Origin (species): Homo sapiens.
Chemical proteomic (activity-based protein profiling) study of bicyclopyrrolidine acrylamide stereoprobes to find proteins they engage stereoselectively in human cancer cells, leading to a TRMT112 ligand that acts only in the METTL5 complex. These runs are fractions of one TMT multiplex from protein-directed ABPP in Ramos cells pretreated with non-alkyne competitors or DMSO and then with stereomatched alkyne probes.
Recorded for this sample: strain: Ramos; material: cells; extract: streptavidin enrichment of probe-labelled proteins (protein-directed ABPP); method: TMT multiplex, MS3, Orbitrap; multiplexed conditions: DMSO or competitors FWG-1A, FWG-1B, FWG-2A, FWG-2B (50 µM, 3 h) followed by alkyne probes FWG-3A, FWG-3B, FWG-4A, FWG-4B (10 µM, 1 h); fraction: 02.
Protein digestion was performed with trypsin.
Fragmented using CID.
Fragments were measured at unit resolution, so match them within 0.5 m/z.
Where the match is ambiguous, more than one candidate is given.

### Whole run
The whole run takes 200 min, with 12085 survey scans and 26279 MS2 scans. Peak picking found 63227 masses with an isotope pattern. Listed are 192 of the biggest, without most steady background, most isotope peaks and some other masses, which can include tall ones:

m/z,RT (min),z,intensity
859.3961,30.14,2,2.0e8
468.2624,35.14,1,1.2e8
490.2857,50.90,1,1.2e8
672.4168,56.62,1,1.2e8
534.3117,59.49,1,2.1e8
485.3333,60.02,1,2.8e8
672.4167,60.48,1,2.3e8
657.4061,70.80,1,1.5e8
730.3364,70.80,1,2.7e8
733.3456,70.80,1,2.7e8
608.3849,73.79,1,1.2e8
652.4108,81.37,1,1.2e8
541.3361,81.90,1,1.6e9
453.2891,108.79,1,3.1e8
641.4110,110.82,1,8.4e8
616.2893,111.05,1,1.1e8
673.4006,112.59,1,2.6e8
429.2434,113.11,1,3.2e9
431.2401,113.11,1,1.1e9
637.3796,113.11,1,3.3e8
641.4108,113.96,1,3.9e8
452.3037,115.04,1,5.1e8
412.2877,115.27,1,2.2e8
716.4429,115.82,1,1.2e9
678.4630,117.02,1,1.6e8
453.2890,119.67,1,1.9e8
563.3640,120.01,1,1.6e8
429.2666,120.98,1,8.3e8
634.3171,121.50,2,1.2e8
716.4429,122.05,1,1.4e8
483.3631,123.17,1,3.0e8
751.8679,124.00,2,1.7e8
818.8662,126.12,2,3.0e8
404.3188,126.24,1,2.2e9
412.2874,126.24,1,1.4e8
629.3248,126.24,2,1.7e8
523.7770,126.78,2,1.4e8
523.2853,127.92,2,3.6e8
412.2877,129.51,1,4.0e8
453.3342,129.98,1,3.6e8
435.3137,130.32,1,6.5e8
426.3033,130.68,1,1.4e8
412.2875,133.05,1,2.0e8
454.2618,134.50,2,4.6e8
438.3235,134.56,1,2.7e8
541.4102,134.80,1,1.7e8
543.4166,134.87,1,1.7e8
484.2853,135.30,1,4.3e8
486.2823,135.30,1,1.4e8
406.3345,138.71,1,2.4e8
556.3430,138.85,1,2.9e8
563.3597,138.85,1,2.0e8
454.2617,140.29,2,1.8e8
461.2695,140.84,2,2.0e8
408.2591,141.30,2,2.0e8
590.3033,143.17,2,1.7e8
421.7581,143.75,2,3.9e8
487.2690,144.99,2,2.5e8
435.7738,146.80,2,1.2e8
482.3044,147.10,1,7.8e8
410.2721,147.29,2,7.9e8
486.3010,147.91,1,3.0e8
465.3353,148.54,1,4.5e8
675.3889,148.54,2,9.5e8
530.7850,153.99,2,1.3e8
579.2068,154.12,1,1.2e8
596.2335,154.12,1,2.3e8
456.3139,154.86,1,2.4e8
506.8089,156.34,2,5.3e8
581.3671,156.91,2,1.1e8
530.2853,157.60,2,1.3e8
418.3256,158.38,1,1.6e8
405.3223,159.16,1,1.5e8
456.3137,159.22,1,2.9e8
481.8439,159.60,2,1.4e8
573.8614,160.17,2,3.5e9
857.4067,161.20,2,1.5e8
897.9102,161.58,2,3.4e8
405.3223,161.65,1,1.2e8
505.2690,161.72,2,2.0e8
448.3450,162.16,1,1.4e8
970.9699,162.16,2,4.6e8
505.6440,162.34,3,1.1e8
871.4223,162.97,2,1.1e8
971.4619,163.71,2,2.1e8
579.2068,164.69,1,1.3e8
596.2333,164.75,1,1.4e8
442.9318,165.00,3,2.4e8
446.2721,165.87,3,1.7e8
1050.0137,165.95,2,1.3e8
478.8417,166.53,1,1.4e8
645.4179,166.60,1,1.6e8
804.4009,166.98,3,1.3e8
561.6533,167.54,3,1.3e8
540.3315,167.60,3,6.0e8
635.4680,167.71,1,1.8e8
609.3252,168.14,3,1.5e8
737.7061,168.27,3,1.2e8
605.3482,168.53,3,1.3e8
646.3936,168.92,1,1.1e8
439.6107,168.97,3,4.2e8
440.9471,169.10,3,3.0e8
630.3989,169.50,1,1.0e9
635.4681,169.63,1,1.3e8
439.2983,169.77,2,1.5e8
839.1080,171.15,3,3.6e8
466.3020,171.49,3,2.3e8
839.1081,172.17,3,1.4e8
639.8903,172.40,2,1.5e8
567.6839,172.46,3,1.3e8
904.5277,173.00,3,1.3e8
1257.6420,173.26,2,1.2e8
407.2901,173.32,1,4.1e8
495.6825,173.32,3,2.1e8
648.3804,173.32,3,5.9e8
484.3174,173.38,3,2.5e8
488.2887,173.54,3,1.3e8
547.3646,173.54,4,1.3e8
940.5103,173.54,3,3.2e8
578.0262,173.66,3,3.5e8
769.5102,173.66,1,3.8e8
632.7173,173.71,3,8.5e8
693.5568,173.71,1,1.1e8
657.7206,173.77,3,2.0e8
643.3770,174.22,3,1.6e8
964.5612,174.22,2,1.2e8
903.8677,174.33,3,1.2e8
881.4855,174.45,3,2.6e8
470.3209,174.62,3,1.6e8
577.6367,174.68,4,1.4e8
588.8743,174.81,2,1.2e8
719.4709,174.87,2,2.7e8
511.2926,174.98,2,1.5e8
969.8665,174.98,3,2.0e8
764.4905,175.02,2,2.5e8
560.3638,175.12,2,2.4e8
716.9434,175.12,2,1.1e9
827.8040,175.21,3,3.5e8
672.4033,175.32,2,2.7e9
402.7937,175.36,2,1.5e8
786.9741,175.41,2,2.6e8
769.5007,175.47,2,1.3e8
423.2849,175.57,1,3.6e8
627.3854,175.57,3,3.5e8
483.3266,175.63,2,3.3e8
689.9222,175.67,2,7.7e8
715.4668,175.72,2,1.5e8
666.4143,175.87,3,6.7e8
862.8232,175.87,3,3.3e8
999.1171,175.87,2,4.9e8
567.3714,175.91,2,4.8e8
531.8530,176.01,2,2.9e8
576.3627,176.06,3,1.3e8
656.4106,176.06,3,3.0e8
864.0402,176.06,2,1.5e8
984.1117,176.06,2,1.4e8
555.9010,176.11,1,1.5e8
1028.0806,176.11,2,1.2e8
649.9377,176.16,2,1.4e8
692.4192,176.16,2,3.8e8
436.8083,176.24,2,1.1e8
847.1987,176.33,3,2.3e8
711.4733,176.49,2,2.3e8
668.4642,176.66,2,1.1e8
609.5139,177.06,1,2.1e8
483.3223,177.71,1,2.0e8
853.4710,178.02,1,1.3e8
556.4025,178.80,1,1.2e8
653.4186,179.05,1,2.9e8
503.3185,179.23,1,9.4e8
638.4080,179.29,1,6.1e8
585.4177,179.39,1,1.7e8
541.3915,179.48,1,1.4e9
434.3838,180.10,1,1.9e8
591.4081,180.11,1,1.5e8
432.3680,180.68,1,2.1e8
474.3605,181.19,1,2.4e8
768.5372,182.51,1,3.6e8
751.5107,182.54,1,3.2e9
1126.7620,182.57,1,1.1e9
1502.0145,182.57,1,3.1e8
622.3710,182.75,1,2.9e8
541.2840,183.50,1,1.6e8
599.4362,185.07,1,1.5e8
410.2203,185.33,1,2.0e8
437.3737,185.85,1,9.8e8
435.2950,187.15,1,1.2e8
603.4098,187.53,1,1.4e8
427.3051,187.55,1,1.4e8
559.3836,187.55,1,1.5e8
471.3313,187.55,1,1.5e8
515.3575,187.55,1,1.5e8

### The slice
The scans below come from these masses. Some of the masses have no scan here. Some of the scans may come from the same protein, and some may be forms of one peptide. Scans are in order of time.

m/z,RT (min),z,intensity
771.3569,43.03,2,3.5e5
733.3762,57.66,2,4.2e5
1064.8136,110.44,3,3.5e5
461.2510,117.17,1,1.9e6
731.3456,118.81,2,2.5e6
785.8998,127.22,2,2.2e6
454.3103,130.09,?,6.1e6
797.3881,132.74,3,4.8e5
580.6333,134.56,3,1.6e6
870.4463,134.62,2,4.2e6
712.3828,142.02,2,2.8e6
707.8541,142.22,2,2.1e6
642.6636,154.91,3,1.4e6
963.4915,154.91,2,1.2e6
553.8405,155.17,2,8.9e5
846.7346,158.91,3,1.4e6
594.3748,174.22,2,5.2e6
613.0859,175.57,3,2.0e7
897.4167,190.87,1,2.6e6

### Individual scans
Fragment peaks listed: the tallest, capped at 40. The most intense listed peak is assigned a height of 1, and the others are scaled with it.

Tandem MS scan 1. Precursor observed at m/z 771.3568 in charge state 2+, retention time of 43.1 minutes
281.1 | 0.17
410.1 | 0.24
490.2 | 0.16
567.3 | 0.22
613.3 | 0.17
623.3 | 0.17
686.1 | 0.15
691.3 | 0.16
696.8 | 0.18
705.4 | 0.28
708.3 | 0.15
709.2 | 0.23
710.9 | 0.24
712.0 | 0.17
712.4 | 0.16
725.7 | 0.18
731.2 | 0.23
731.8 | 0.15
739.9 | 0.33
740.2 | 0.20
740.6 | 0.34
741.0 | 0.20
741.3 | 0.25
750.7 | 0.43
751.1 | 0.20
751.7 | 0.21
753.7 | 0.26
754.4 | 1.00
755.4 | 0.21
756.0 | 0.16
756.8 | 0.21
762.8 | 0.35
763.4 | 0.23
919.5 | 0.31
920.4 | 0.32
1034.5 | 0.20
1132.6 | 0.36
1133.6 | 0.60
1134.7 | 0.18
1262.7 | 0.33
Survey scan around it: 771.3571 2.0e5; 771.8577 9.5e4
Top candidate: (tmtpro)-GQTGGDVNVEM(ox)D
Est. probability: 0.60
Source protein: Keratin, type I cytoskeletal 16 (KRT16, P08779) (or a close relative), a common contaminant, if the peptide is right
Explained peaks: [(281.1, "y2"), (410.1, "y3"), (623.3, "y5"), (490.2, "b2"), (705.4, "b5"), (919.5, "b7"), (1132.6, "b9")]

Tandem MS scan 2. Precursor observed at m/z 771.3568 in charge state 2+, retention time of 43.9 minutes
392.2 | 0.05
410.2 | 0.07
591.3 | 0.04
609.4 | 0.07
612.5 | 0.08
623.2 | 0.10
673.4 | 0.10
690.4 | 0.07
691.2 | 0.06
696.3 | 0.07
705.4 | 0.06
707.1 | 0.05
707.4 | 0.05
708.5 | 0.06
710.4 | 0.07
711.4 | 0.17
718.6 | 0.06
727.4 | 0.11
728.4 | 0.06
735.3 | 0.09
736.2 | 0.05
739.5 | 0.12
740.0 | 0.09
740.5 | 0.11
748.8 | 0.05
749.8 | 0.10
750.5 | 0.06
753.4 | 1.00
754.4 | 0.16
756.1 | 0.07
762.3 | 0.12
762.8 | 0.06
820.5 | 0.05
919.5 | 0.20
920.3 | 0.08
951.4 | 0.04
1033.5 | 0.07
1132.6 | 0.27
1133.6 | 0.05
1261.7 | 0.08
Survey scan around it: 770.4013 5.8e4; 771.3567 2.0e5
Top candidate: (tmtpro)-GQTGGDVNVEM(ox)D
Est. probability: 0.99
Source protein: Keratin, type I cytoskeletal 16 (KRT16, P08779) (or a close relative), a common contaminant
Explained peaks: [(410.2, "y3"), (623.2, "y5"), (951.4, "y9"), (591.3, "b3"), (705.4, "b5"), (820.5, "b6"), (919.5, "b7"), (1033.5, "b8"), (1132.6, "b9"), (1261.7, "b10"), (392.2, "y3-18"), (762.3, "parent-18^2"), (1133.6, "b9 M+1")]

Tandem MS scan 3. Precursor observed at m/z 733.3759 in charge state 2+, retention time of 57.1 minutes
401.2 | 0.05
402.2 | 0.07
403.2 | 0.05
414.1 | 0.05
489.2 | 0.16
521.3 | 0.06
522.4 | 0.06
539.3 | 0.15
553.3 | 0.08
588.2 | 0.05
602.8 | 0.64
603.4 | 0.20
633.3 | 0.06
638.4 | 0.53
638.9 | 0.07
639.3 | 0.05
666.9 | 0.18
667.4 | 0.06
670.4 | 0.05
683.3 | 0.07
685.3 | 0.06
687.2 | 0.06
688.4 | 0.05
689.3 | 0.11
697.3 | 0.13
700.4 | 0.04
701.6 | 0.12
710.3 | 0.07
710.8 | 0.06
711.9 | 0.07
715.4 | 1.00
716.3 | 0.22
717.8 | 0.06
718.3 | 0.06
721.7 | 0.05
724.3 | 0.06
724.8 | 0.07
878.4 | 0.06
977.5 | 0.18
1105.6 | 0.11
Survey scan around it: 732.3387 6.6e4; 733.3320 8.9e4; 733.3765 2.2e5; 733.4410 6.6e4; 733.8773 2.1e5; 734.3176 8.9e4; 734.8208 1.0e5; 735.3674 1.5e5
Top candidate: (tmtpro)-ESTGAQVQVAGD
Est. probability: 0.90
Source protein: Poly(rC)-binding protein 1 (PCBP1, Q15365) (or a close relative)
Explained peaks: [(489.2, "y5"), (588.2, "y6"), (716.3, "y7"), (521.3, "b2"), (878.4, "b6"), (977.5, "b7"), (1105.6, "b8")]

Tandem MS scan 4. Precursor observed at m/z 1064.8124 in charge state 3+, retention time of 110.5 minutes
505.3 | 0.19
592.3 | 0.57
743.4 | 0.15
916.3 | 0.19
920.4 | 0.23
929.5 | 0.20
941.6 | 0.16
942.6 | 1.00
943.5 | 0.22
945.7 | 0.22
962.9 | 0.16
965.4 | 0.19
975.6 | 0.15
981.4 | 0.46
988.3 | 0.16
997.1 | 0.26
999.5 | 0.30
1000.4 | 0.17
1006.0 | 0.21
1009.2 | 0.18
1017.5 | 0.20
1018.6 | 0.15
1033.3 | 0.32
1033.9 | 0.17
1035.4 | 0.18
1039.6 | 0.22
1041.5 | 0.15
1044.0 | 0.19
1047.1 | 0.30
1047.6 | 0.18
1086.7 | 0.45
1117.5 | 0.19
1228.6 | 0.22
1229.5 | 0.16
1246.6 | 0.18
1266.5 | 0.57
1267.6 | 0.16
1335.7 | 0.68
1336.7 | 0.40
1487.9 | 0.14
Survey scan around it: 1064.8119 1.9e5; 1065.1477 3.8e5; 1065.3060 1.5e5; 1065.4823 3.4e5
Top candidate: (tmtpro)-EASPGPVGSPDEEDGEPDYVNGEVAATEA
Est. probability: 0.60
Source protein: Linker for activation of T-cells family member 2 (LAT2, Q9GZY6), if the peptide is right
Explained peaks: [(1335.7, "y13"), (505.3, "b2"), (592.3, "b3"), (942.6, "b7"), (999.5, "b8"), (1086.7, "b9"), (929.5, "b16^2"), (1035.4, "b18^2"), (1487.9, "b27^2"), (1000.4, "b8 M+1"), (1336.7, "y13 M+1")]

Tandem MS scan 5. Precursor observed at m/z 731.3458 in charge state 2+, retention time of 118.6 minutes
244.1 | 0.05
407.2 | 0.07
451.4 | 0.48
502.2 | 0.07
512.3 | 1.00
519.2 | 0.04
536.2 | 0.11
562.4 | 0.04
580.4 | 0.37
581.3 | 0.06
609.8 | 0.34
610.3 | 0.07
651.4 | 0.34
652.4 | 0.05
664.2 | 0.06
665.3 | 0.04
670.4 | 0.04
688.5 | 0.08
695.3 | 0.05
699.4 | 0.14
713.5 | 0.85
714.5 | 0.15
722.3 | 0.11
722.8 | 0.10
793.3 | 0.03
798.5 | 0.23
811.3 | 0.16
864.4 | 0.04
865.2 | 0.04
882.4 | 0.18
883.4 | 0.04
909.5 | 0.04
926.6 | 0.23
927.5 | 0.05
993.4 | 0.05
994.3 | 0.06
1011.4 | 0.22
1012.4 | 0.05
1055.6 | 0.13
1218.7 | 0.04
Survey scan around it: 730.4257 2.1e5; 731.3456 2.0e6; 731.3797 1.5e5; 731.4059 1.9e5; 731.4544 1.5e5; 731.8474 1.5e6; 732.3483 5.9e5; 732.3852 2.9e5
Top candidate: DQYEQM(ox)AEK(tmtpro)
Est. probability: 0.99
Source protein: Keratin, type I cytoskeletal 16 (KRT16, P08779) (or a close relative), a common contaminant
Explained peaks: [(451.4, "y1"), (580.4, "y2"), (651.4, "y3"), (798.5, "y4"), (926.6, "y5"), (1055.6, "y6"), (1218.7, "y7"), (609.8, "y7^2"), (244.1, "b2"), (407.2, "b3"), (536.2, "b4"), (664.2, "b5"), (811.3, "b6"), (882.4, "b7"), (1011.4, "b8"), (562.4, "y2-18"), (909.5, "y5-17"), (519.2, "b4-17"), (793.3, "b6-18"), (864.4, "b7-18"), (865.2, "b7-17"), (993.4, "b8-18"), (994.3, "b8-17"), (722.3, "parent-18^2"), (581.3, "y2 M+1"), (652.4, "y3 M+1"), (883.4, "b7 M+1"), (927.5, "y5 M+1"), (1012.4, "b8 M+1")]

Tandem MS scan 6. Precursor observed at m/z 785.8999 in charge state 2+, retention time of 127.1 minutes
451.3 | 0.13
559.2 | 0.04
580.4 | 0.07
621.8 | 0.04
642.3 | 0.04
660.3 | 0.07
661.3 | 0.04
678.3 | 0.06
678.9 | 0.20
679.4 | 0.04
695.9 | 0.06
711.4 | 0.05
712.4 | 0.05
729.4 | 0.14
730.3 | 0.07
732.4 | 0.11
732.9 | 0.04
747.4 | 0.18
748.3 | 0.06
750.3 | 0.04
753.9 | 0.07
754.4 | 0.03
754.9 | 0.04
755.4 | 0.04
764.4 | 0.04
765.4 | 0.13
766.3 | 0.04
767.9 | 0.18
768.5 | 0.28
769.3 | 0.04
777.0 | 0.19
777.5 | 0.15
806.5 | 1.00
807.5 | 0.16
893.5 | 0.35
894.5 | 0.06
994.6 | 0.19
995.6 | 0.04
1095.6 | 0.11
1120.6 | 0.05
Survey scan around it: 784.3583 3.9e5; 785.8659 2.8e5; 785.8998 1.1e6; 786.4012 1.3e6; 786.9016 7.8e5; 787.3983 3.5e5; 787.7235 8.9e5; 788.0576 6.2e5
Top candidate: TLNM(ox)TTSPEEK(tmtpro)
Est. probability: 0.99
Source protein: GMP synthase [glutamine-hydrolyzing] (GMPS, P49915)
Explained peaks: [(451.3, "y1"), (580.4, "y2"), (806.5, "y4"), (893.5, "y5"), (994.6, "y6"), (1095.6, "y7"), (621.8, "y8^2"), (678.9, "y9^2"), (678.3, "b6"), (765.4, "b7"), (1120.6, "b10"), (559.2, "b5-18"), (660.3, "b6-18"), (747.4, "b7-18"), (777.0, "parent-18^2"), (766.3, "b7 M+1"), (807.5, "y4 M+1"), (894.5, "y5 M+1"), (995.6, "y6 M+1")]

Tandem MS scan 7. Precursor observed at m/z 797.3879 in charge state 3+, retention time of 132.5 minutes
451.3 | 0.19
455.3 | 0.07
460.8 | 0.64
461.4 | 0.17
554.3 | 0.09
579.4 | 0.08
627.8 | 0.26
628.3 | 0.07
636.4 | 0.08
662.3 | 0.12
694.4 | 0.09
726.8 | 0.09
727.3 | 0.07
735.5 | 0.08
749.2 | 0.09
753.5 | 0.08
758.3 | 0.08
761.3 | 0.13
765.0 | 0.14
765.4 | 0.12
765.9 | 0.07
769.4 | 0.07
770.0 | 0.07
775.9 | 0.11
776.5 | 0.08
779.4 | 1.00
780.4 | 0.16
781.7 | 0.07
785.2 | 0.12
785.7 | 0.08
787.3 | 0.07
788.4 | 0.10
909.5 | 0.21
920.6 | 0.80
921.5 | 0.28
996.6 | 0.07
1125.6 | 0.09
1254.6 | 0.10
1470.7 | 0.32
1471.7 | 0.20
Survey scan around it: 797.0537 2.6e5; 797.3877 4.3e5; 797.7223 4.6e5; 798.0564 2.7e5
Top candidate: (tmtpro)-TTEC(cam)ISEESEPEDQK(tmtpro)
Est. probability: 0.99
Source protein: GrpE protein homolog 2, mitochondrial (GRPEL2, Q8TAA5)
Explained peaks: [(451.3, "y1"), (579.4, "y2"), (694.4, "y3"), (920.6, "y5"), (460.8, "y5^2"), (636.4, "b3"), (909.5, "b5"), (455.3, "b5^2"), (996.6, "b6"), (1125.6, "b7"), (1254.6, "b8"), (627.8, "b8^2"), (1470.7, "b10"), (779.4, "b4-17"), (554.3, "b7-18^2"), (662.3, "b9-18^2"), (726.8, "b10-18^2"), (780.4, "b4-17 M+1"), (921.5, "y5 M+1"), (1471.7, "b10 M+1")]

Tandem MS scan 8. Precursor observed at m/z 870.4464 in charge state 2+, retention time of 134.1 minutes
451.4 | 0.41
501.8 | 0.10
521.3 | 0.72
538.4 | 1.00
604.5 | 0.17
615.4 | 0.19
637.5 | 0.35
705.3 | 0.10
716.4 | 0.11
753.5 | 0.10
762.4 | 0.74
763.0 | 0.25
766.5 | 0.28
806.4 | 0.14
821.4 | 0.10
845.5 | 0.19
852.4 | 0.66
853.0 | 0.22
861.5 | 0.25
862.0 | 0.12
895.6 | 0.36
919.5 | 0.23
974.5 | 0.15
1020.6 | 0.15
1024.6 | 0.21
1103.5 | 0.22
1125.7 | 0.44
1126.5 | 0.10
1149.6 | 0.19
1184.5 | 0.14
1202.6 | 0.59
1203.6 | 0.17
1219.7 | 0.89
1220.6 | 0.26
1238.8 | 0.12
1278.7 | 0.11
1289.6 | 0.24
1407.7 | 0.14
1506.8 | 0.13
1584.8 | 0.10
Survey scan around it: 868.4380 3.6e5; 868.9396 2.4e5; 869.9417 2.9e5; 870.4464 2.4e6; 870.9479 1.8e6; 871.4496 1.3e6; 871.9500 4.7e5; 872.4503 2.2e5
Top candidate: TDPSTLTEEEVSK(tmtpro)
Est. probability: 0.99
Source protein: Monofunctional C1-tetrahydrofolate synthase, mitochondrial (MTHFD1L, Q6UB35)
Explained peaks: [(451.4, "y1"), (538.4, "y2"), (637.5, "y3"), (766.5, "y4"), (895.6, "y5"), (1024.6, "y6"), (1125.7, "y7"), (1238.8, "y8"), (762.4, "y11^2"), (615.4, "b6"), (716.4, "b7"), (845.5, "b8"), (974.5, "b9"), (1103.5, "b10"), (1202.6, "b11"), (1289.6, "b12"), (1506.8, "y11-17"), (753.5, "y11-18^2"), (1184.5, "b11-18"), (861.5, "parent-18^2"), (1126.5, "y7 M+1"), (1203.6, "b11 M+1")]

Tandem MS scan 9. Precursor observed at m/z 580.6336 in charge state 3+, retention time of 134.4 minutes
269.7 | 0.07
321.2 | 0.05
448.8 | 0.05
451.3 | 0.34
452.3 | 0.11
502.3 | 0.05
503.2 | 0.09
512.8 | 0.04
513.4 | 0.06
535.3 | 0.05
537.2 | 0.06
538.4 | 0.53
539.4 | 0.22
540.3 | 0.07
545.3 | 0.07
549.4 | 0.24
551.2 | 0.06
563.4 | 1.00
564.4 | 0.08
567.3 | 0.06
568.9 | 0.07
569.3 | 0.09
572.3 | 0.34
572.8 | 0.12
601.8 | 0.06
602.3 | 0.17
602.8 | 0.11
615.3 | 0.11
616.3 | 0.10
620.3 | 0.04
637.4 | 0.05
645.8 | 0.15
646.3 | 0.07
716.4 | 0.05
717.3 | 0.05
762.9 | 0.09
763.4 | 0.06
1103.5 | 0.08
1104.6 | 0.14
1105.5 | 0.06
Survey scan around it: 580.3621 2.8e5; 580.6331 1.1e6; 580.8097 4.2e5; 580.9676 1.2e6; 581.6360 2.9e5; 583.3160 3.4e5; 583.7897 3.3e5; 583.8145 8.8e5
Same neutral mass as scan 8, in a different charge state and at about the same time. The peaks in common include that scan's b6, b7, b10, y1, y2, y3 and y11^2.
Top candidate: TDPSTLTEEEVSK(tmtpro)
Est. probability: 0.99
Source protein: Monofunctional C1-tetrahydrofolate synthase, mitochondrial (MTHFD1L, Q6UB35)
Explained peaks: [(451.3, "y1"), (538.4, "y2"), (269.7, "y2^2"), (637.4, "y3"), (512.8, "y6^2"), (563.4, "y7^2"), (762.9, "y11^2"), (502.3, "b5"), (615.3, "b6"), (716.4, "b7"), (1103.5, "b10"), (602.3, "b11^2"), (452.3, "y1 M+1"), (539.4, "y2 M+1")]

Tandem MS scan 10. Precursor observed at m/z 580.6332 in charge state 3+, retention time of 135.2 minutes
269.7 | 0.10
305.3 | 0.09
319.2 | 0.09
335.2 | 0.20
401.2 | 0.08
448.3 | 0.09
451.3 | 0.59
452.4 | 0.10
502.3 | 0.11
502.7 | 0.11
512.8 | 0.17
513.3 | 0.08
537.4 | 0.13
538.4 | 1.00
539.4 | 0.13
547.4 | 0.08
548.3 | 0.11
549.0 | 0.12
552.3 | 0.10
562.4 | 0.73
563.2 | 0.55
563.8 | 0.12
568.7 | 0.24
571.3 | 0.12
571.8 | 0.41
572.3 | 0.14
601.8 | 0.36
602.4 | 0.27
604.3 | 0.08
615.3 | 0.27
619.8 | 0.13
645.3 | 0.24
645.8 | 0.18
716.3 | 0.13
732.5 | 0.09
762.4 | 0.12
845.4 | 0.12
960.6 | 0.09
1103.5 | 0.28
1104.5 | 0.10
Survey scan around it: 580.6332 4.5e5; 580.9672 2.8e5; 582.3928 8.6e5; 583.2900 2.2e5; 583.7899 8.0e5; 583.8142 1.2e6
Same neutral mass as scan 8, at another charge. The peaks in common include scan 8's b6, b7, b8, b10, y1, y2 and y11^2.
Top candidate: TDPSTLTEEEVSK(tmtpro)
Est. probability: 0.99
Source protein: Monofunctional C1-tetrahydrofolate synthase, mitochondrial (MTHFD1L, Q6UB35)
Explained peaks: [(451.3, "y1"), (538.4, "y2"), (269.7, "y2^2"), (319.2, "y3^2"), (448.3, "y5^2"), (512.8, "y6^2"), (619.8, "y8^2"), (762.4, "y11^2"), (401.2, "b4"), (502.3, "b5"), (615.3, "b6"), (716.3, "b7"), (845.4, "b8"), (1103.5, "b10"), (552.3, "b10^2"), (601.8, "b11^2"), (645.3, "b12^2"), (452.4, "y1 M+1"), (539.4, "y2 M+1"), (1104.5, "b10 M+1")]

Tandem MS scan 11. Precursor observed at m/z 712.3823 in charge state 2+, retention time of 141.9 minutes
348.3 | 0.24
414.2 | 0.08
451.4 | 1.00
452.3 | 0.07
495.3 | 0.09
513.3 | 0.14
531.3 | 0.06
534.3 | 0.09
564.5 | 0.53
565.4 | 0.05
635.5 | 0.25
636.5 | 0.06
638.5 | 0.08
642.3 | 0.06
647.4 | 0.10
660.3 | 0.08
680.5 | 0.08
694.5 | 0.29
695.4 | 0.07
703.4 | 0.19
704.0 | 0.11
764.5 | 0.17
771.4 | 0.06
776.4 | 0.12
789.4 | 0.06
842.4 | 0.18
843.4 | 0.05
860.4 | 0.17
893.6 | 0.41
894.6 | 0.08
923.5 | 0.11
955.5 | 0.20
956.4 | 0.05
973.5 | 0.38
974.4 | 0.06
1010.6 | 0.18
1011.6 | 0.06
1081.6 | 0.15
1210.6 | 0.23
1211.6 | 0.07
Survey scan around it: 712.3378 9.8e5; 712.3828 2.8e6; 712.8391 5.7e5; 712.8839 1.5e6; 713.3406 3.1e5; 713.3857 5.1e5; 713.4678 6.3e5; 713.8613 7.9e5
Top candidate: ESQSVEEALK(tmtpro)
Est. probability: 0.99
Source protein: GMP synthase [glutamine-hydrolyzing] (GMPS, P49915)
Explained peaks: [(451.4, "y1"), (564.5, "y2"), (635.5, "y3"), (764.5, "y4"), (893.6, "y5"), (531.3, "b5"), (660.3, "b6"), (789.4, "b7"), (860.4, "b8"), (973.5, "b9"), (414.2, "b4-18"), (513.3, "b5-18"), (642.3, "b6-18"), (771.4, "b7-18"), (842.4, "b8-18"), (955.5, "b9-18"), (703.4, "parent-18^2"), (452.3, "y1 M+1"), (565.4, "y2 M+1"), (636.5, "y3 M+1"), (894.6, "y5 M+1"), (974.4, "b9 M+1")]

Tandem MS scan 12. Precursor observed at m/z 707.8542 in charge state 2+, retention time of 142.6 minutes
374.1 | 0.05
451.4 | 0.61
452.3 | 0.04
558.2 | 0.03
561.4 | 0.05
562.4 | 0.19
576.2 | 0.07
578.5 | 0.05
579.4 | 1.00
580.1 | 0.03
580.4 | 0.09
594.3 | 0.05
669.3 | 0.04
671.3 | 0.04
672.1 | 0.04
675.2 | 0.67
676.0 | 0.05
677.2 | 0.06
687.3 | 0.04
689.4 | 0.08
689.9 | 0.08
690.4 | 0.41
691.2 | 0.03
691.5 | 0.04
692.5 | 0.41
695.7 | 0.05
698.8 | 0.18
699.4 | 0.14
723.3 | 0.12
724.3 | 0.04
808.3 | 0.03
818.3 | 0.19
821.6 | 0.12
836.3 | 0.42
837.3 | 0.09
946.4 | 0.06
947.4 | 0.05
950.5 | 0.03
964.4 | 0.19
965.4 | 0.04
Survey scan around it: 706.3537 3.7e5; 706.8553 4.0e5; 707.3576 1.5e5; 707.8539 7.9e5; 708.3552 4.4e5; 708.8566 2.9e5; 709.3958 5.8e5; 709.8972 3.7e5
Top candidate: SFDDEEIQK(tmtpro)
Est. probability: 0.99
Source protein: A-kinase anchor protein 8 (AKAP8, O43823)
Explained peaks: [(451.4, "y1"), (579.4, "y2"), (692.5, "y3"), (821.6, "y4"), (950.5, "y5"), (594.3, "b5"), (723.3, "b6"), (836.3, "b7"), (964.4, "b8"), (561.4, "y2-18"), (562.4, "y2-17"), (576.2, "b5-18"), (818.3, "b7-18"), (946.4, "b8-18"), (698.8, "parent-18^2"), (452.3, "y1 M+1"), (724.3, "b6 M+1"), (837.3, "b7 M+1"), (965.4, "b8 M+1")]

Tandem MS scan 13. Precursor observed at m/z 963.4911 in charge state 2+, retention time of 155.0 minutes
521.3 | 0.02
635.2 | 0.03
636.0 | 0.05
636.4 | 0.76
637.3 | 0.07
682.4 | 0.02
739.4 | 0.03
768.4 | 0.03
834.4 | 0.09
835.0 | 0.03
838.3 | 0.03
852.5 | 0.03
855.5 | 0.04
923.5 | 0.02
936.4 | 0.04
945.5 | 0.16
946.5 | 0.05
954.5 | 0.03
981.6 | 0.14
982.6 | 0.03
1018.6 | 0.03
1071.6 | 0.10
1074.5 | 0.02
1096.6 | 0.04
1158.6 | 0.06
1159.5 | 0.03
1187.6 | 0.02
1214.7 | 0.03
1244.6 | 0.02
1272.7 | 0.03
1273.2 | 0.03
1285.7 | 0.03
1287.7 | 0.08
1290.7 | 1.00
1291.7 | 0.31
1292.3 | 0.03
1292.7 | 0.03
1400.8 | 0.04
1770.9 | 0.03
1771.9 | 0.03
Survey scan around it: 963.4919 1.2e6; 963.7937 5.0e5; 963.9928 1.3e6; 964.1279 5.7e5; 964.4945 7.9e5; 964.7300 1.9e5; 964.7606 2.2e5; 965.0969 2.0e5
Top candidate: (tmtpro)-SEDPPDELGPPLAER
Est. probability: 0.99
Source protein: GrpE protein homolog 2, mitochondrial (GRPEL2, Q8TAA5)
Explained peaks: [(682.4, "y6"), (739.4, "y7"), (852.5, "y8"), (981.6, "y9"), (1096.6, "y10"), (1290.7, "y12"), (521.3, "b2"), (636.4, "b3"), (945.5, "b6"), (1074.5, "b7"), (1187.6, "b8"), (1244.6, "b9"), (834.4, "y8-18"), (1272.7, "y12-18"), (954.5, "parent-18^2"), (637.3, "b3 M+1"), (946.5, "b6 M+1"), (982.6, "y9 M+1"), (1291.7, "y12 M+1")]

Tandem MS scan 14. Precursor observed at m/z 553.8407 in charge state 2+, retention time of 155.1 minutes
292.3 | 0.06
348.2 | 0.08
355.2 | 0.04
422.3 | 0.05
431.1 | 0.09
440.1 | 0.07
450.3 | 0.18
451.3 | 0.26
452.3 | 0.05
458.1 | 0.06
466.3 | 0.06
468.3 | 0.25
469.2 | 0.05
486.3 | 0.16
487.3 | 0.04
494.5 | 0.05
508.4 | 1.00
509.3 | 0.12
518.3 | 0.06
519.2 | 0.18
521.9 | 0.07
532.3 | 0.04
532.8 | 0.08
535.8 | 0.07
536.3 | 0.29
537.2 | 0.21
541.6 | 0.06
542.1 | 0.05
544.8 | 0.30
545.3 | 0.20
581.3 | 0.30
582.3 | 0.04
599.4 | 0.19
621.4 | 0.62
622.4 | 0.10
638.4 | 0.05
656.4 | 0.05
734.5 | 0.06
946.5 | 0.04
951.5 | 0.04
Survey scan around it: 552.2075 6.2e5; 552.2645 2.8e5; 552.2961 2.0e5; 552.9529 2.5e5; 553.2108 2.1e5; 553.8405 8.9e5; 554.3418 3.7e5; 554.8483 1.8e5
Top candidate: EVGSIIGK(tmtpro)
Est. probability: 0.99
Source protein: Poly(rC)-binding protein 1 (PCBP1, Q15365) (or a close relative)
Explained peaks: [(451.3, "y1"), (508.4, "y2"), (621.4, "y3"), (734.5, "y4"), (486.3, "b5"), (599.4, "b6"), (656.4, "b7"), (355.2, "b4-18"), (468.3, "b5-18"), (581.3, "b6-18"), (638.4, "b7-18"), (544.8, "parent-18^2"), (452.3, "y1 M+1"), (469.2, "b5-18 M+1"), (487.3, "b5 M+1"), (509.3, "y2 M+1"), (582.3, "b6-18 M+1"), (622.4, "y3 M+1")]

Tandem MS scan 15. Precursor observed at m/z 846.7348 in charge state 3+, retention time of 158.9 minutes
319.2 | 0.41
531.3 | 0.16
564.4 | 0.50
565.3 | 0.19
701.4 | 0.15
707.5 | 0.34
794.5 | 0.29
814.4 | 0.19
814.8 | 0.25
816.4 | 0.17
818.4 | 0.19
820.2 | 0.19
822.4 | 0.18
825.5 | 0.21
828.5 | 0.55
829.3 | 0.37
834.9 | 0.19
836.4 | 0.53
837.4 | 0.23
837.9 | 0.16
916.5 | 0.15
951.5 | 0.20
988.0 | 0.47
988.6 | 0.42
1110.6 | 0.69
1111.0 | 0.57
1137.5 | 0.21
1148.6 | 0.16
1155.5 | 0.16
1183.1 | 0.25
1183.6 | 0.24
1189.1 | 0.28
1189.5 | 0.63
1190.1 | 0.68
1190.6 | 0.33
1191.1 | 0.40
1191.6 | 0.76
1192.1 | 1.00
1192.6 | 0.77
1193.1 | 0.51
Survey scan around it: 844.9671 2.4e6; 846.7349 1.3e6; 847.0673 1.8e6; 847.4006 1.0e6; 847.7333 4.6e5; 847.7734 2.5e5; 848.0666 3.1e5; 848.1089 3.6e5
Top candidate: (tmtpro)-SGDEEFK(tmtpro)GEDELC(cam)DSGR
Est. probability: 0.90
Source protein: A-kinase anchor protein 8 (AKAP8, O43823)
Explained peaks: [(319.2, "y3"), (707.5, "y6"), (836.4, "y7"), (951.5, "y8"), (1137.5, "y10"), (988.0, "y14^2"), (564.4, "b3"), (822.4, "b5"), (701.4, "b7^2"), (794.5, "b9^2"), (916.5, "b11^2"), (1110.6, "b14^2"), (818.4, "y7-18"), (565.3, "b3 M+1"), (837.4, "y7 M+1")]

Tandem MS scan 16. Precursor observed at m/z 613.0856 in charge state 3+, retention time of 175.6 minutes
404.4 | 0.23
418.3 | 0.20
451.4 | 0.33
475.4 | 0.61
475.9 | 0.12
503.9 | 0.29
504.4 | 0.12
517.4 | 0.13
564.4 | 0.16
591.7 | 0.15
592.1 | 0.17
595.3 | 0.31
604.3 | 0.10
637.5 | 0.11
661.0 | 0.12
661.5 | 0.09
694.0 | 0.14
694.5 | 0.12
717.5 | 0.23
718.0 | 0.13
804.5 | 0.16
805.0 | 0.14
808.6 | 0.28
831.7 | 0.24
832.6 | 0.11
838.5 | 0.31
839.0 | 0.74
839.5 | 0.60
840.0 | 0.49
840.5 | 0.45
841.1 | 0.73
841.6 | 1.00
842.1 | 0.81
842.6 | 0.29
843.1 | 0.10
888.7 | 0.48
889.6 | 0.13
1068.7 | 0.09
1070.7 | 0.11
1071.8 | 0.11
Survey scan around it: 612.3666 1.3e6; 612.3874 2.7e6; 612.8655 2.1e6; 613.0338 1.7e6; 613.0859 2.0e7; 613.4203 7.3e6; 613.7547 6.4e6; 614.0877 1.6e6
Top candidate: (tmtpro)-VLGK(tmtpro)PLGLK(tmtpro)
Est. probability: 0.60
Lower-ranked matches: (tmtpro)-VLK(tmtpro)PGGLLK(tmtpro), probability 0.10
Explained peaks (top candidate): [(451.4, "y1"), (564.4, "y2"), (831.7, "y5"), (661.0, "y7^2"), (404.4, "b1"), (517.4, "b2"), (503.9, "b4^2"), (637.5, "b7^2"), (694.0, "b8^2"), (717.5, "y8^2 or y4-17"), (832.6, "y5 M+1")]

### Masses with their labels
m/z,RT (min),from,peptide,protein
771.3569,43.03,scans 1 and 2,(tmtpro)-GQTGGDVNVEM(ox)D,"KRT16 (or a close relative), a contaminant"
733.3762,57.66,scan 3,(tmtpro)-ESTGAQVQVAGD,PCBP1 (or a close relative)
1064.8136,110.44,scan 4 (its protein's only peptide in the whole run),(tmtpro)-EASPGPVGSPDEEDGEPDYVNGEVAATEA (uncertain),"LAT2, if the peptide is right (rests on one peptide)"
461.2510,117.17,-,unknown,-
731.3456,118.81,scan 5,DQYEQM(ox)AEK(tmtpro),"KRT16 (or a close relative), a contaminant"
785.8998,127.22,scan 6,TLNM(ox)TTSPEEK(tmtpro),GMPS
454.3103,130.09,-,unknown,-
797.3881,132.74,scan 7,(tmtpro)-TTEC(cam)ISEESEPEDQK(tmtpro),GRPEL2
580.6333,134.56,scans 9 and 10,TDPSTLTEEEVSK(tmtpro),MTHFD1L
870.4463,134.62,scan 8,TDPSTLTEEEVSK(tmtpro),MTHFD1L
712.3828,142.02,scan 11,ESQSVEEALK(tmtpro),GMPS
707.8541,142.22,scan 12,SFDDEEIQK(tmtpro),AKAP8
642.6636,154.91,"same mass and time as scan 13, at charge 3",(tmtpro)-SEDPPDELGPPLAER,GRPEL2
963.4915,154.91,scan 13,(tmtpro)-SEDPPDELGPPLAER,GRPEL2
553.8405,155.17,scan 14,EVGSIIGK(tmtpro),PCBP1 (or a close relative)
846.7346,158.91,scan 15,(tmtpro)-SGDEEFK(tmtpro)GEDELC(cam)DSGR,AKAP8
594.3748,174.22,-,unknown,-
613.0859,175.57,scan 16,(tmtpro)-VLGK(tmtpro)PLGLK(tmtpro) (uncertain),-
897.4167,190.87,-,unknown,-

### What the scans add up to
- Scans 2 and 5: 2 peptides of Keratin, type I cytoskeletal 16 (KRT16, P08779), a common contaminant. These scans cover residues 264-275 and 291-299 of its 473 residues. Scan 1 may belong here too.
- Scans 3 and 14: 2 peptides of Poly(rC)-binding protein 1 (PCBP1, Q15365). These scans cover residues 24-31 and 125-136 of its 356 residues. Each could also come from a close relative.
- Scans 6 and 11: 2 peptides of GMP synthase [glutamine-hydrolyzing] (GMPS, P49915). These scans cover residues 279-288 and 326-336 of its 693 residues.
- Scans 7 and 13: 2 peptides of GrpE protein homolog 2, mitochondrial (GRPEL2, Q8TAA5). These scans cover residues 46-60 and 123-137 of its 225 residues.
- Scans 12 and 15: 2 peptides of A-kinase anchor protein 8 (AKAP8, O43823). These scans cover residues 339-355 and 399-407 of its 692 residues.